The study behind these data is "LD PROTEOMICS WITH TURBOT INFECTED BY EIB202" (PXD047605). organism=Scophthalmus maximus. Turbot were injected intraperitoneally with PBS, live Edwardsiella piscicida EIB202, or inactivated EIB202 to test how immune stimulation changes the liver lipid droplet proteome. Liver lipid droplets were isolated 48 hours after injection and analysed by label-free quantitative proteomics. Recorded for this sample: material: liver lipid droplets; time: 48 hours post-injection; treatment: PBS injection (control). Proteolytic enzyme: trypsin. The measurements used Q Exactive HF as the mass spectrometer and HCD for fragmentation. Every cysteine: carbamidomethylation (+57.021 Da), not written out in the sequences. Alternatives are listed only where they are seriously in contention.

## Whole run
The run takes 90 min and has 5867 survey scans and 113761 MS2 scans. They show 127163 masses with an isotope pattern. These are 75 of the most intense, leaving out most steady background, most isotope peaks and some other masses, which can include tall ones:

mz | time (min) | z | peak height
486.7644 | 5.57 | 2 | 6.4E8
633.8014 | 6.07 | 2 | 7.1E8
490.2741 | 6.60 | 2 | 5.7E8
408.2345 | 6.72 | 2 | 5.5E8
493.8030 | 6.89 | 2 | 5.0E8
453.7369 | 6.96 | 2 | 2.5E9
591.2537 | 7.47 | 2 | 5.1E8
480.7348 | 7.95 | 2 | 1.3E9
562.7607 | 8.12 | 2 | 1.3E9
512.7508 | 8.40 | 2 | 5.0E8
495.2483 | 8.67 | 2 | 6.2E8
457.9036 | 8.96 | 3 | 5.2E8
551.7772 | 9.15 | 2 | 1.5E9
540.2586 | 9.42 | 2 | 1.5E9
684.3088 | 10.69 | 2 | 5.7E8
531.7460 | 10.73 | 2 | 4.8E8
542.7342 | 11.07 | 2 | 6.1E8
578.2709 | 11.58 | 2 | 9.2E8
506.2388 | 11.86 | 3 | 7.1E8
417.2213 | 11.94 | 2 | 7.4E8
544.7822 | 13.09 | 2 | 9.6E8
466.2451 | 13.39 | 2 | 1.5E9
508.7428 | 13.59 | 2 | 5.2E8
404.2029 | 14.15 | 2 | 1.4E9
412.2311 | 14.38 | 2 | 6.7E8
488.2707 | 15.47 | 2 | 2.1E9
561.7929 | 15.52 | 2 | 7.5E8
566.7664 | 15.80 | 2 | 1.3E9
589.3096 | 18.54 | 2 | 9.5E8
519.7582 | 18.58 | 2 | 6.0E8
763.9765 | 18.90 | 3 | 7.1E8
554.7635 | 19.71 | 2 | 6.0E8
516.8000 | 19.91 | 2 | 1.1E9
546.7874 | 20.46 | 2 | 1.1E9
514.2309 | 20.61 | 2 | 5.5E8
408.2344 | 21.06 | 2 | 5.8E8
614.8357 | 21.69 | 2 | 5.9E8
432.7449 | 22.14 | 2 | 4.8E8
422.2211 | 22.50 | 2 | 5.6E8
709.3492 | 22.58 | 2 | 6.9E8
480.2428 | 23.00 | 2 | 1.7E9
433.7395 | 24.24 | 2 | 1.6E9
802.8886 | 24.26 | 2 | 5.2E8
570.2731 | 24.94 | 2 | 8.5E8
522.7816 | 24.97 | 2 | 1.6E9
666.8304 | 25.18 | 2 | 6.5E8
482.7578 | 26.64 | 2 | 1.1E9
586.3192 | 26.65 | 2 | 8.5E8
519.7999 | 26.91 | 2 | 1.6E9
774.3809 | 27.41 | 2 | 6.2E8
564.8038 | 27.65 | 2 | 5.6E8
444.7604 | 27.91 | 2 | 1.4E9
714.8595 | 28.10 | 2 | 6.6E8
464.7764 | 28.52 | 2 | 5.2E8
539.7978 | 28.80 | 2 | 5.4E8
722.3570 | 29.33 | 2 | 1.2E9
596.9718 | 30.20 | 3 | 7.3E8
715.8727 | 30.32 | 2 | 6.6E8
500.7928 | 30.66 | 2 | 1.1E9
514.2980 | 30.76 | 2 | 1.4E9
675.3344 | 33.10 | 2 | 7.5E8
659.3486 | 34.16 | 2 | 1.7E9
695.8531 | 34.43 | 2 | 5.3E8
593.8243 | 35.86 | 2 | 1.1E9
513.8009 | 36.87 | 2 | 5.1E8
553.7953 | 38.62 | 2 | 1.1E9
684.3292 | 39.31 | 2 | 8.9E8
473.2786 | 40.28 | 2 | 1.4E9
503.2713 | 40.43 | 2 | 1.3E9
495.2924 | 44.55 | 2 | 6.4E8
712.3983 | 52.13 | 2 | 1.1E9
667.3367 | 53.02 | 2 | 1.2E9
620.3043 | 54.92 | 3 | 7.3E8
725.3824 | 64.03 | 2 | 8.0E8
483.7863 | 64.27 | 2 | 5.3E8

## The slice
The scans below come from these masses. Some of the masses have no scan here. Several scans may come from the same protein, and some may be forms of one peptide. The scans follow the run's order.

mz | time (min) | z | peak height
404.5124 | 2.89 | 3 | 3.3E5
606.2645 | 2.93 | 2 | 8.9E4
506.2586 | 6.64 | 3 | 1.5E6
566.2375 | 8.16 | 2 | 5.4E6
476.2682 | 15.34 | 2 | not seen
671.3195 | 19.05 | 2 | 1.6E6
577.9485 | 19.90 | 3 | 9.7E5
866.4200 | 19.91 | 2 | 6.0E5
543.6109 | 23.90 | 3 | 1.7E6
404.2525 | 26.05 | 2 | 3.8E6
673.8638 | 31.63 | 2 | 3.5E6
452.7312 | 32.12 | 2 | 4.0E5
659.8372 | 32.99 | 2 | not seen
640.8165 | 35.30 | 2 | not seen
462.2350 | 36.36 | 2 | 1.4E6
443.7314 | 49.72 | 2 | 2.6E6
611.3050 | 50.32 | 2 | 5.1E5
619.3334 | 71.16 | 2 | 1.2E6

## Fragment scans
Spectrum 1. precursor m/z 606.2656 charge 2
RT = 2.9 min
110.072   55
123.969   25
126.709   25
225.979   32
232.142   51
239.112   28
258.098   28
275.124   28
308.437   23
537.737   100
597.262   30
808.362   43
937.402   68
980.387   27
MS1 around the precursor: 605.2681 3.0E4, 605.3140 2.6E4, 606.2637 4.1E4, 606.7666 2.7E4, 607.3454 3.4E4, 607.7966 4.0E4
Candidates:
1) HHEASTAMDGR	fairly confident, 90%
Protein: Phospholipid-transporting ATPase (atp8b5b, A0A8D3B3D1)
Fragment ions:
Imm-H 110.07
y2 232.14
b2 275.12
y10^2+ 537.74
parent-H2O^2+ 597.26
y8 808.36
y9 937.40
b9 980.39

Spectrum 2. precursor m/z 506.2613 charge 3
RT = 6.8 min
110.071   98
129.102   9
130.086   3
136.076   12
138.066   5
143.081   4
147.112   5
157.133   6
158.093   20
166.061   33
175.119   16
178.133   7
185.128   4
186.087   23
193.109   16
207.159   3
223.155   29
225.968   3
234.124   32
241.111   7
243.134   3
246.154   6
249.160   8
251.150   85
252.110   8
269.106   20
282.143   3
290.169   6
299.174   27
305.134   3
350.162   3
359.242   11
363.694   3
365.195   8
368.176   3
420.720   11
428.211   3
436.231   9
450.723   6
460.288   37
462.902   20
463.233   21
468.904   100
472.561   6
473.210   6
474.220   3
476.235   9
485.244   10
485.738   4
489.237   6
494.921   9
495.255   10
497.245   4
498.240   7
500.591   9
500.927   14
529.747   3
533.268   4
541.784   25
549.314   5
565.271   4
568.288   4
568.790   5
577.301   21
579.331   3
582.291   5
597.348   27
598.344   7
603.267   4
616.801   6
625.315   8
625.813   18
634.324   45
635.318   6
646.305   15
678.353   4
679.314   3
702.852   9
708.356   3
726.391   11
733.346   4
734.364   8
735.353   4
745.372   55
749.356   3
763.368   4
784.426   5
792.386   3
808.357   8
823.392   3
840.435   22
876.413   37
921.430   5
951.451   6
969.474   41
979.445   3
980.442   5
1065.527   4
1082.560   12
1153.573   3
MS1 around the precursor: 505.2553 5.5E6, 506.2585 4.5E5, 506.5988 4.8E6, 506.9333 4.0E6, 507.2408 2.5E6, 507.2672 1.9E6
Candidates: unidentified

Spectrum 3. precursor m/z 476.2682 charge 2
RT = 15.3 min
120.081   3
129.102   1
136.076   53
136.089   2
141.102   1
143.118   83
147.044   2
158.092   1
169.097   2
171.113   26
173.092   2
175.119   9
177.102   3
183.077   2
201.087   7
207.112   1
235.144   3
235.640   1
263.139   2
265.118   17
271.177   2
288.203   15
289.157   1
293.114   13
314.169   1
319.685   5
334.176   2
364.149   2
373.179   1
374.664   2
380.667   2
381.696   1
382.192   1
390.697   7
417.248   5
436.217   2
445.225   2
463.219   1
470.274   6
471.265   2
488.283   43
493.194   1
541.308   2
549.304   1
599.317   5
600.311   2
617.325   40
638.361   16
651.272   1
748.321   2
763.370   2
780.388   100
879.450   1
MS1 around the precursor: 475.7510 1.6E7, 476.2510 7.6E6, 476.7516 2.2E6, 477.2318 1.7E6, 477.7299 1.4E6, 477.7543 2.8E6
Candidates:
1) EALPAPTPR	leaning, 70%
Protein: Phospholipid-transporting ATPase (atp8b5b, A0A8D3B3D1), if the peptide is right
Fragment ions:
y1-NH3 158.09
a2 173.09
y1 175.12
b2-H2O 183.08
b2 201.09
y4^2+ 235.64
b3 314.17
y6^2+ 319.69
y4 470.27
y5 541.31
y6 638.36
Probable second peptide in the scan: AVYEAELR (2+, m/z 475.75): b2 171.11, y2 288.20, b3 334.18, y3 417.25, b4 463.22, y4 488.28, y5 617.33, y6 780.39

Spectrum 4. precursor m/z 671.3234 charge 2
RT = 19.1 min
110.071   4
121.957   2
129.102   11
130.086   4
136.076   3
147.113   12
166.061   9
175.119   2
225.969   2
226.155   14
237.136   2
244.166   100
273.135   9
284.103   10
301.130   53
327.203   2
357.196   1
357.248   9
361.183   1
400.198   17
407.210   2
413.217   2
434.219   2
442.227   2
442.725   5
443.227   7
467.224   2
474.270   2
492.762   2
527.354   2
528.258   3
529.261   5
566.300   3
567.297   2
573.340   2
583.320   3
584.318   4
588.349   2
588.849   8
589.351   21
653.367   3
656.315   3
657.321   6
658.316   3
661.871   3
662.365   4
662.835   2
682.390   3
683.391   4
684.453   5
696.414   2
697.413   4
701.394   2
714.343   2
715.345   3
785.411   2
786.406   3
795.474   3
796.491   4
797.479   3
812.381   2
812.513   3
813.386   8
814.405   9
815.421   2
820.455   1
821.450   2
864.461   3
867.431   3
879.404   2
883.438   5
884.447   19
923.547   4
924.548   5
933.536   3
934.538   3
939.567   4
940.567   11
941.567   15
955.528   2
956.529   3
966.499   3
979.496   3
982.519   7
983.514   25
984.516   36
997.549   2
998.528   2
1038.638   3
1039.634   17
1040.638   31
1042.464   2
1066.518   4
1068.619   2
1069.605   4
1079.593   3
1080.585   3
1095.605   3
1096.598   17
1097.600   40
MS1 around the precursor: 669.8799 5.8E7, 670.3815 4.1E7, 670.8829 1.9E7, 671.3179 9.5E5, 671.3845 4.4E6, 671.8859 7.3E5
Candidates:
1) SSTSDYQVLADR	leaning, 75%
Protein: Nucleoporin NUP53 (nup35, A0A8D3EC92), if the peptide is right
Fragment ions:
Imm-Y 136.08
y1 175.12
y3 361.18
y4 474.27
y5 573.34
y6-H2O 683.39
y6 701.39
y7 864.46
y8 979.50
y9 1066.52
Probable second peptide in the scan: YHVQQGVAVIPK (2+, m/z 669.88): y1 147.11, y2 244.17, b2 301.13, y3 357.25, b3 400.20, y5 527.35, b4 528.26, b5 656.32, b8 883.44, y9 939.57, b9 982.52, y10 1038.64, b10 1095.61

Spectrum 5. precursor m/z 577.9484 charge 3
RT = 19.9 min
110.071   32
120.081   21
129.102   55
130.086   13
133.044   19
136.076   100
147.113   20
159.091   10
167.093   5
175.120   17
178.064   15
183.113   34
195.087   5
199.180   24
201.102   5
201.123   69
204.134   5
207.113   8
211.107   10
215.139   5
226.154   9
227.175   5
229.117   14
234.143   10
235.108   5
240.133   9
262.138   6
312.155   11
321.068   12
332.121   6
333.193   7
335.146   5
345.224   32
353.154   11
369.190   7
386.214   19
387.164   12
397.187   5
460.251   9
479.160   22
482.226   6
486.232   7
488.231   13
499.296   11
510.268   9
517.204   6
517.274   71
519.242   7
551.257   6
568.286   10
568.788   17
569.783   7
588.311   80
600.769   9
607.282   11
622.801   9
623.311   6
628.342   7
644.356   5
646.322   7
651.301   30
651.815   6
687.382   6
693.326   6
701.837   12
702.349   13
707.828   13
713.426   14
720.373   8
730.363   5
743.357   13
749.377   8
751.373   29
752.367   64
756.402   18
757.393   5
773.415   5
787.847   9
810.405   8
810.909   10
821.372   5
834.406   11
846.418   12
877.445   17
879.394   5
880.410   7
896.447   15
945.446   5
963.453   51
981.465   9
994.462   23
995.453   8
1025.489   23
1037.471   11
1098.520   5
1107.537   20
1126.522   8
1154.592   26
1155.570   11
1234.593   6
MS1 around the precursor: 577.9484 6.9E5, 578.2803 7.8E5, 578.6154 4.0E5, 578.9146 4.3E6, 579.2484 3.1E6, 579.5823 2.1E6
Candidates:
1) EVTTGHLNEYAGDGLR	confident, 99%
Protein: Phospholipid-transporting ATPase (atp8b5b, A0A8D3B3D1)
Fragment ions:
Imm-H 110.07
Imm-Y 136.08
int GH-CO 167.09
y1 175.12
int GH 195.09
a2 201.12
int YA-CO 207.11
b2-H2O 211.11
b2 229.12
int YA 235.11
b3-H2O 312.16
y3 345.22
y4 460.25
b9-H2O^2+ 482.23
b5 488.23
y5 517.27
y6 588.31
b6-H2O 607.28
y11^2+ 622.80
y13-NH3^2+ 693.33
y13^2+ 701.84
b7-H2O 720.37
y14-H2O^2+ 743.36
y7 751.37
y14^2+ 752.37
b8-H2O 834.41
y8 880.41
b9-H2O 963.45
b9 981.47
y9 994.46
y10 1107.54
b10-H2O 1126.52

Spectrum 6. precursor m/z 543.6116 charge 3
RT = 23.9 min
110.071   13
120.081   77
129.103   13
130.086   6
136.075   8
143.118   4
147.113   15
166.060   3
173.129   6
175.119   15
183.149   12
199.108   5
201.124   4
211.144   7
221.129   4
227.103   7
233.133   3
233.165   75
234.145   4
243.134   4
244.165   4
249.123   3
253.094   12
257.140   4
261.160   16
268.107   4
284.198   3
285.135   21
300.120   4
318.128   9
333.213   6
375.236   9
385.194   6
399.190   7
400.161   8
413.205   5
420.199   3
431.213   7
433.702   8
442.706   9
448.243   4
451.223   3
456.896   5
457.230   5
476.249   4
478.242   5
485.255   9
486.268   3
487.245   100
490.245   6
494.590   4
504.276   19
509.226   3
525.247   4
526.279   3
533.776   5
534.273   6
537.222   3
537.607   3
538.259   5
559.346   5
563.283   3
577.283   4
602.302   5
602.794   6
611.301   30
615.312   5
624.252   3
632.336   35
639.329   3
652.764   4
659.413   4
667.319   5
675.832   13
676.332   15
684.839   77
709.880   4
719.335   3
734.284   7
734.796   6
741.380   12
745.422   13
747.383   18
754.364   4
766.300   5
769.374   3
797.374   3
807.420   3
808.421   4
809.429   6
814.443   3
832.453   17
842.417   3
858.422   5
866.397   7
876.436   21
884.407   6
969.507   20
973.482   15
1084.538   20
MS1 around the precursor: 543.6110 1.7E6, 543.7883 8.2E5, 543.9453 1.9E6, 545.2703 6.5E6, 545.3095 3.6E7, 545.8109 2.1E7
Candidates:
1) FIFHDHSLQETVR	confident, 99%
Protein: Phospholipid-transporting ATPase (atp8b5b, A0A8D3B3D1)
Fragment ions:
Imm-H 110.07
Imm-F 120.08
int SL-CO 173.13
y1 175.12
int SL 201.12
a2 233.17
int HD 253.09
int FH-CO 257.14
b2 261.16
int FH 285.14
y3 375.24
b6^2+ 399.19
int FHD 400.16
b7-H2O^2+ 433.70
b7^2+ 442.71
y11^3+ 456.90
y11^3+ isotope 457.23
y8-H2O^2+ 476.25
y8^2+ 485.26
y4-H2O 486.27
y4-NH3 487.25
b8-H2O^2+ 490.25
y12^3+ 494.59
y4 504.28
int FHDH 537.22
parent-H2O^3+ 537.61
b9^2+ 563.28
y10-H2O^2+ 602.30
y10-NH3^2+ 602.79
y10^2+ 611.30
y5-NH3 615.31
y5 632.34
y11-H2O^2+ 675.83
y11-NH3^2+ 676.33
y11^2+ 684.84
b12-NH3^2+ 719.34
y12^2+ 741.38
y6 745.42
a6 769.37
b6 797.37
y7-H2O 814.44
y7 832.45
b7-H2O 866.40
b7 884.41
y8 969.51
y9 1084.54
Probable second peptide in the scan: LPEGLEDVSK (2+, m/z 543.79): y1 147.11, b2 211.14, y2 234.15, y3 333.21, y4 448.24, y5 577.28, b7 754.36, y8 876.44, y9 973.48

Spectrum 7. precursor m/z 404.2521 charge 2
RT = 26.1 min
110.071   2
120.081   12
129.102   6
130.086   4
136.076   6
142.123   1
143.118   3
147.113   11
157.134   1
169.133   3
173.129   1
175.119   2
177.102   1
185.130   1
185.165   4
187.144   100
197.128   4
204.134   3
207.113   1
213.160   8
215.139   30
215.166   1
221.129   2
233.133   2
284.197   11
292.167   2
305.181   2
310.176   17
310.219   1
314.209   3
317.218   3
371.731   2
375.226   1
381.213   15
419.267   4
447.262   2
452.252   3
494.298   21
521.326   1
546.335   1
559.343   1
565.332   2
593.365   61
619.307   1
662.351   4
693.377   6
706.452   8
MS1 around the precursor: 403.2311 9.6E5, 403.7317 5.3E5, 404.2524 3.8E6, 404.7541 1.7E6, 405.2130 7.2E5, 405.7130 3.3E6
Candidates:
1) TLVLAYK	confident, 99%
Protein: Phospholipid-transporting ATPase (atp8b5b, A0A8D3B3D1)
Fragment ions:
y1-H2O 129.10
y1-NH3 130.09
Imm-Y 136.08
y1 147.11
int LA-CO 157.13
int LA 185.13
int LV-CO 185.17
a2 187.14
b2-H2O 197.13
int LV 213.16
b2 215.14
int VLA 284.20
y2-H2O 292.17
y2 310.18
b3 314.21
y3 381.21
int VLAY 447.26
y4 494.30
y5 593.37
y6 706.45

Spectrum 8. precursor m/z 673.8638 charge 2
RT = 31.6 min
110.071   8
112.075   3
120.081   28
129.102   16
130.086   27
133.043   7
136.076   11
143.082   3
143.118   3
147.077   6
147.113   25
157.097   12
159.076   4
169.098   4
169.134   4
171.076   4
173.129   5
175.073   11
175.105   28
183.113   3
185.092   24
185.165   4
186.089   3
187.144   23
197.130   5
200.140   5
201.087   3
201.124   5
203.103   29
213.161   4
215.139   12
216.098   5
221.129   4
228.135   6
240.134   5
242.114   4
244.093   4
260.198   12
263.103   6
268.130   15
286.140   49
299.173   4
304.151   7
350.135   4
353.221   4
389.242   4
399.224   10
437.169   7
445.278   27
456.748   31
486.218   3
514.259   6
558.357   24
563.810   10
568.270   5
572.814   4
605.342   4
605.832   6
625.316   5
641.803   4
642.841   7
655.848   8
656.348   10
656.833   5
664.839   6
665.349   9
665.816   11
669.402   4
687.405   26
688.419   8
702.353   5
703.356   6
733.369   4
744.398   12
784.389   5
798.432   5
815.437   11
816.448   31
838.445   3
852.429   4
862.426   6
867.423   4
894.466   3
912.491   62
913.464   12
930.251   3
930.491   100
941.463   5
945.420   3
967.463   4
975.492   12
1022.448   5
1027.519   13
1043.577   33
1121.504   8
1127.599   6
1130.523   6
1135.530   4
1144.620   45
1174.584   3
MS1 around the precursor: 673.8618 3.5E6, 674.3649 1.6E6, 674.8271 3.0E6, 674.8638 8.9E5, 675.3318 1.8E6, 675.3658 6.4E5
Candidates:
1) TTTLNEELGQIK	confident, 99%
Protein: Phospholipid-transporting ATPase (atp8b5b, A0A8D3B3D1)
Fragment ions:
y1-H2O 129.10
y1-NH3 130.09
y1 147.11
a2 175.11
b2-H2O 185.09
int GQ 186.09
int TL-CO 187.14
int TL-H2O 197.13
int LN-CO 200.14
b2 203.10
int TL 215.14
int NE-CO 216.10
int LN 228.14
int NE 244.09
y2 260.20
b3-H2O 286.14
int LGQ 299.17
b3 304.15
b4-H2O 399.22
y4 445.28
y8-H2O^2+ 456.75
int LNEE 486.22
y5 558.36
y10-H2O^2+ 563.81
y10^2+ 572.81
parent-NH3^2+ 665.35
y6 687.41
y7-H2O 798.43
y7 816.45
y8-NH3 913.46
y8 930.49
b9-H2O 941.46
y9 1043.58
y10-NH3 1127.60
y10 1144.62

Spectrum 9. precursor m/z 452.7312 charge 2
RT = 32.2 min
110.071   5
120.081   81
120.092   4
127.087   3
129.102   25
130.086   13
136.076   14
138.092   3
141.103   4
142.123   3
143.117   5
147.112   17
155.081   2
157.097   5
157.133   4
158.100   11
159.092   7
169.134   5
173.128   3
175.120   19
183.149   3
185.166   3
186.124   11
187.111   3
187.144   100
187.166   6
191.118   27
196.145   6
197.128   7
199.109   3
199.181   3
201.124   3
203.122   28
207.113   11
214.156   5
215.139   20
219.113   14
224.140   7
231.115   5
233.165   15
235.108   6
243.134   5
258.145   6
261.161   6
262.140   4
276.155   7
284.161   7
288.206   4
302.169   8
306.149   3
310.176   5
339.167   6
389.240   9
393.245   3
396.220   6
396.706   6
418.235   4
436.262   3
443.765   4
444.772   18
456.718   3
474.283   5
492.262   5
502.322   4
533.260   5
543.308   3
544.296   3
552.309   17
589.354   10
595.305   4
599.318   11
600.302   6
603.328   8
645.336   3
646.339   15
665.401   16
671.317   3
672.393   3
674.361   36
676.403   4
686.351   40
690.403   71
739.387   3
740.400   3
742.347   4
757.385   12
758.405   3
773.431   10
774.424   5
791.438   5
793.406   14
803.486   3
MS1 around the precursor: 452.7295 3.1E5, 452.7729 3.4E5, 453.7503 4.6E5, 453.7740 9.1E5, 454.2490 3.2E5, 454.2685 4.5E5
Candidates: no peptide assigned

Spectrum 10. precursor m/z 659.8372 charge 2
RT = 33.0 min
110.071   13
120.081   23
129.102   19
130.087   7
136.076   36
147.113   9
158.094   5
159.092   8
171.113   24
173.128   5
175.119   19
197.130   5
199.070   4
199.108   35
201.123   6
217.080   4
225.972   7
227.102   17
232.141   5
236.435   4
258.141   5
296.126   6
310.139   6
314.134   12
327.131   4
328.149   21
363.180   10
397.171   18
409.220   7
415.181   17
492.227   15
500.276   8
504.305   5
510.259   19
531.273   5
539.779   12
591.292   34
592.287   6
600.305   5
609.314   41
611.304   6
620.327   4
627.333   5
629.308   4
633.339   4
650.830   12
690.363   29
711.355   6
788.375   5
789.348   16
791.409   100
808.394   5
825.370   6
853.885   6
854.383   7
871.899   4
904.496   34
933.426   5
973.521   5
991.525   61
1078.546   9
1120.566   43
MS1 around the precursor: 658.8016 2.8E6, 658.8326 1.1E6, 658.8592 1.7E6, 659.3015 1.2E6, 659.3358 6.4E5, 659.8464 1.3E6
Candidates:
1) TPESITVVEMGR	confident, 99%
Protein: Phospholipid-transporting ATPase (atp8b5b, A0A8D3B3D1)
Fragment ions:
y1-NH3 158.09
a2 171.11
int SI-CO 173.13
y1 175.12
int ES-H2O 199.07
b2 199.11
int SI 201.12
int ES 217.08
int PE 227.10
y2 232.14
int PES-H2O 296.13
b3-H2O 310.14
int PES 314.13
b3 328.15
y3 363.18
b4-H2O 397.17
b4 415.18
y4 492.23
b5-H2O 510.26
y5 591.29
y11-H2O^2+ 600.31
y11^2+ 609.31
b6-H2O 611.30
int PESITV 627.33
b6 629.31
parent-H2O^2+ 650.83
y6 690.36
y7 791.41
y8 904.50
y9-H2O 973.52
y9 991.53
y10 1120.57

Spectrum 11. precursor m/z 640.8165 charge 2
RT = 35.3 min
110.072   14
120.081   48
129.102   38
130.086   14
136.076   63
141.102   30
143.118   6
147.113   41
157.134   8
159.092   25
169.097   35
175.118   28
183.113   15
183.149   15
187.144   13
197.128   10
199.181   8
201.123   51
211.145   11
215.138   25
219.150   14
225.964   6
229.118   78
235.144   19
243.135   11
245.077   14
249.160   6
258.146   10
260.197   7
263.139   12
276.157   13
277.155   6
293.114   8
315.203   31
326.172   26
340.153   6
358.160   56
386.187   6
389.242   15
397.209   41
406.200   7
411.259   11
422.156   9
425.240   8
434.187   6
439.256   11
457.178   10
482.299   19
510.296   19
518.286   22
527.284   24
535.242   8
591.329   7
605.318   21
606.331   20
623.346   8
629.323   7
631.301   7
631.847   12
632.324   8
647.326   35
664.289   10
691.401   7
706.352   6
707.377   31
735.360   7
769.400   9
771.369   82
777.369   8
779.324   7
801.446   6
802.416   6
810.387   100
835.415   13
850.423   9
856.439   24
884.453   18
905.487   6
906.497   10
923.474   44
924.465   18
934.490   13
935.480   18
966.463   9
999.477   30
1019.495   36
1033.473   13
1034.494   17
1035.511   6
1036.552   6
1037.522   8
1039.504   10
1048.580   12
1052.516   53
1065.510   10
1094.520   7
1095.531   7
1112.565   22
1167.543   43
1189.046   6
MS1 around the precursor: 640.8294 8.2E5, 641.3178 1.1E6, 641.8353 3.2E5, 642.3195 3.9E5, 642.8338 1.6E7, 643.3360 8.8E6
Candidates:
1) LDELYEEIEK	confident, 99%
Protein: Phospholipid-transporting ATPase (atp8b5b, A0A8D3B3D1)
Fragment ions:
y1-H2O 129.10
y1-NH3 130.09
Imm-Y 136.08
y1 147.11
a2 201.12
b2 229.12
y2-H2O 258.15
y2 276.16
b3-H2O 340.15
b3 358.16
y3 389.24
int ELY 406.20
int YEE 422.16
y4 518.29
int ELYE 535.24
y5-H2O 629.32
y5 647.33
y6 810.39
y7 923.47
y8-H2O 1034.49
y8 1052.52
y9 1167.54

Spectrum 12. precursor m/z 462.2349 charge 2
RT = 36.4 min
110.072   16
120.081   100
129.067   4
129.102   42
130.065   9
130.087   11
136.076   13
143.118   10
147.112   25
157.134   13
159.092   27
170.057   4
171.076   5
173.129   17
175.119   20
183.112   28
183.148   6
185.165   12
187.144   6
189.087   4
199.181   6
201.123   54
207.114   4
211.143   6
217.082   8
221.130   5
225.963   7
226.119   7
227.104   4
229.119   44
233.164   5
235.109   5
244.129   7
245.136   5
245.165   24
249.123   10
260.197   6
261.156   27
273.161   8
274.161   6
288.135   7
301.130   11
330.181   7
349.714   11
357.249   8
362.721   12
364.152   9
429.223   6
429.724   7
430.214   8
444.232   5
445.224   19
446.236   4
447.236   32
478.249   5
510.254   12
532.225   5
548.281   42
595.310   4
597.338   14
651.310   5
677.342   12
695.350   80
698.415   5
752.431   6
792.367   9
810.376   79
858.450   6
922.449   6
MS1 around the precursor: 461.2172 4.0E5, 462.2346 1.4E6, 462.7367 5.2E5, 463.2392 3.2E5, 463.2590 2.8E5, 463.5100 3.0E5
Candidates:
1) LDFTWNK	confident, 99%
Protein: Phospholipid-transporting ATPase (atp8b5b, A0A8D3B3D1)
Fragment ions:
Imm-F 120.08
y1-H2O 129.10
y1-NH3 130.09
y1 147.11
Imm-W 159.09
a2 201.12
int FT-CO 221.13
b2 229.12
y2-NH3 244.13
int FT 249.12
y2 261.16
int TW 288.14
int WN 301.13
int DFT 364.15
y3-H2O 429.22
y3 447.24
y4 548.28
y5-H2O 677.34
y5 695.35
y6-H2O 792.37
y6 810.38

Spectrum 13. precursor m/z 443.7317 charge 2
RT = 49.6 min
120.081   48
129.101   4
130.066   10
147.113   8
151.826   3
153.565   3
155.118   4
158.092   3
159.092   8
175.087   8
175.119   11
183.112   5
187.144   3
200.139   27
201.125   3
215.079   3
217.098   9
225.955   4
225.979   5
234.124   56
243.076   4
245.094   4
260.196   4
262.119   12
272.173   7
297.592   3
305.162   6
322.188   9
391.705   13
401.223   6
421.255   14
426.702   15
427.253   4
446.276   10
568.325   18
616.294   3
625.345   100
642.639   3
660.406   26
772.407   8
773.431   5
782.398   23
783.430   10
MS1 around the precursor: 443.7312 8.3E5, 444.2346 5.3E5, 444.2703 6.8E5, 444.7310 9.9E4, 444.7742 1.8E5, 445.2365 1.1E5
Candidates:
1) NFGFVFR	confident, 99%
Protein: Phospholipid-transporting ATPase (atp8b5b, A0A8D3B3D1)
Fragment ions:
Imm-F 120.08
y1-NH3 158.09
y1 175.12
a2 234.12
b2-NH3 245.09
b2 262.12
y2-NH3 305.16
y2 322.19
y3 421.26
y4 568.33
y5 625.35
y6 772.41

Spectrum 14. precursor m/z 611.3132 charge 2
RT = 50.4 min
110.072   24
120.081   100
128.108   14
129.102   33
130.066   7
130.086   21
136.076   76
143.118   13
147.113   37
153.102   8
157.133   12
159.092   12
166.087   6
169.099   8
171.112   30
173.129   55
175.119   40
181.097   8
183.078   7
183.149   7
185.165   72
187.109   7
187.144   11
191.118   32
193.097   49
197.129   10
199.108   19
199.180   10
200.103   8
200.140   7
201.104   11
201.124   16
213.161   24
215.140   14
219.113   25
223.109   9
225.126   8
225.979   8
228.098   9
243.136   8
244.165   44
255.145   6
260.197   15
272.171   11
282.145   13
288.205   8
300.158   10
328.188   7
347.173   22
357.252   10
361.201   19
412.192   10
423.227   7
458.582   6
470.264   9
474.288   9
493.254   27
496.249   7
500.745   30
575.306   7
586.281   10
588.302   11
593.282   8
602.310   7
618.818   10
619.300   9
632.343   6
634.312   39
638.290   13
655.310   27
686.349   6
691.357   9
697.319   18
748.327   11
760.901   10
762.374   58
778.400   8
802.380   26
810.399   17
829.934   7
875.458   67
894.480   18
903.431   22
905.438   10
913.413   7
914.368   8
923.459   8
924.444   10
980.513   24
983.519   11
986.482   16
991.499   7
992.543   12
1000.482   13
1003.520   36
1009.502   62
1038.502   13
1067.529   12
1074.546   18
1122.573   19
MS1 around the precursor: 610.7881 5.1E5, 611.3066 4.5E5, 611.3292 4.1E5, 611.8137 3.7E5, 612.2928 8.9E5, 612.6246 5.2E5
Candidates:
1) FAQLQCLWR	confident, 99%
Protein: Solute carrier family 66 member 3 (SMAX5B_003408, A0A2U9CKU0)
Fragment ions:
Imm-F 120.08
Imm-W 159.09
y1 175.12
a2 191.12
b2-H2O 201.10
b2 219.11
b3 347.17
y2 361.20
y3 474.29
parent-H2O^2+ 602.31
y4 634.31
y5 762.37
y6 875.46
y7-NH3 986.48
y7 1003.52
y8 1074.55
Probable second peptide in the scan: VLDTSWYLPK (2+, m/z 611.32): y1 147.11, b2 213.16, y2 244.17, b3 328.19, y3 357.25, y7 894.48, y8 1009.50

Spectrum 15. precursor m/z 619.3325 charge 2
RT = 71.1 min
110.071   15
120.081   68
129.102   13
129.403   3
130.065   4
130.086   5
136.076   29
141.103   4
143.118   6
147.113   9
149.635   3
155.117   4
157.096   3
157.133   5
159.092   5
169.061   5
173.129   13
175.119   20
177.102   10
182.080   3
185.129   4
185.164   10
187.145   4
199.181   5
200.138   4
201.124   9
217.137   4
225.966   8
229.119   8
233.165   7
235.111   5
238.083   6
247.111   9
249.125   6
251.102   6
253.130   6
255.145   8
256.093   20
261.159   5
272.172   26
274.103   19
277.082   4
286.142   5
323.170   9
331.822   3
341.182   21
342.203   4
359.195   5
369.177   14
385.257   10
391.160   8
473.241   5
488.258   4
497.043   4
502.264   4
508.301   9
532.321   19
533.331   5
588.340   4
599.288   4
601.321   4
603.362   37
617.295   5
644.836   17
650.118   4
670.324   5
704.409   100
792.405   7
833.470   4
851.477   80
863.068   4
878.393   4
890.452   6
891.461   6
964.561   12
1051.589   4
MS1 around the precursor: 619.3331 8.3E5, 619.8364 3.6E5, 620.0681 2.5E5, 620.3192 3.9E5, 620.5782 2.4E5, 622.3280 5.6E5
Candidates:
1) EGSLFTAFLPR	confident, 99%
Protein: Phospholipid-transporting ATPase (atp8b5b, A0A8D3B3D1)
Fragment ions:
Imm-F 120.08
b2-H2O 169.06
int SL-CO 173.13
y1 175.12
int SL 201.12
int LF-CO 233.17
int FT 249.13
y2-NH3 255.15
b3-H2O 256.09
int LF 261.16
y2 272.17
b3 274.10
b4-H2O 369.18
y3 385.26
y4 532.32
y5 603.36
b6-H2O 617.30
y6 704.41
y7-H2O 833.47
y7 851.48
y8 964.56
y9 1051.59

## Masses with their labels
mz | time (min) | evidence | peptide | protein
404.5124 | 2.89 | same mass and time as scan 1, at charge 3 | HHEASTAMDGR | atp8b5b
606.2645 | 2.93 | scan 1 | HHEASTAMDGR | atp8b5b
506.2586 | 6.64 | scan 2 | unassigned | -
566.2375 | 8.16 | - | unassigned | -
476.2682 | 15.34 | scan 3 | EALPAPTPR (uncertain) | atp8b5b, if the peptide is right
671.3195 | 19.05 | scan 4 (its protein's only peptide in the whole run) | SSTSDYQVLADR (uncertain) | nup35, if the peptide is right (rests on one peptide)
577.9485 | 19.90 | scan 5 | EVTTGHLNEYAGDGLR | atp8b5b
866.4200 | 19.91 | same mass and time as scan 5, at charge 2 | EVTTGHLNEYAGDGLR | atp8b5b
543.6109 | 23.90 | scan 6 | FIFHDHSLQETVR | atp8b5b
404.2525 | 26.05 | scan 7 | TLVLAYK | atp8b5b
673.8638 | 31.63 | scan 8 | TTTLNEELGQIK | atp8b5b
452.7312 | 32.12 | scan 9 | unassigned | -
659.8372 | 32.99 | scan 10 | TPESITVVEMGR | atp8b5b
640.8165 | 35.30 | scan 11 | LDELYEEIEK | atp8b5b
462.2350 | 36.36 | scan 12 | LDFTWNK | atp8b5b
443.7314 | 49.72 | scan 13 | NFGFVFR | atp8b5b
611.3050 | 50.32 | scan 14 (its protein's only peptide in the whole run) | FAQLQCLWR | Solute carrier family 66 member 3 (A0A2U9CKU0) (rests on one peptide)
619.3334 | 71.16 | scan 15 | EGSLFTAFLPR | atp8b5b

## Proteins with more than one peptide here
- Scans 1, 5, 6, 7, 8, 10, 11, 12, 13 and 15: 10 peptides of Phospholipid-transporting ATPase (atp8b5b, A0A8D3B3D1). These scans cover residues 311-321, 384-395, 442-448, 454-466, 513-519, 522-533, 587-609, 623-633 and 637-646 of its 1196 residues. Scan 3 may belong here too.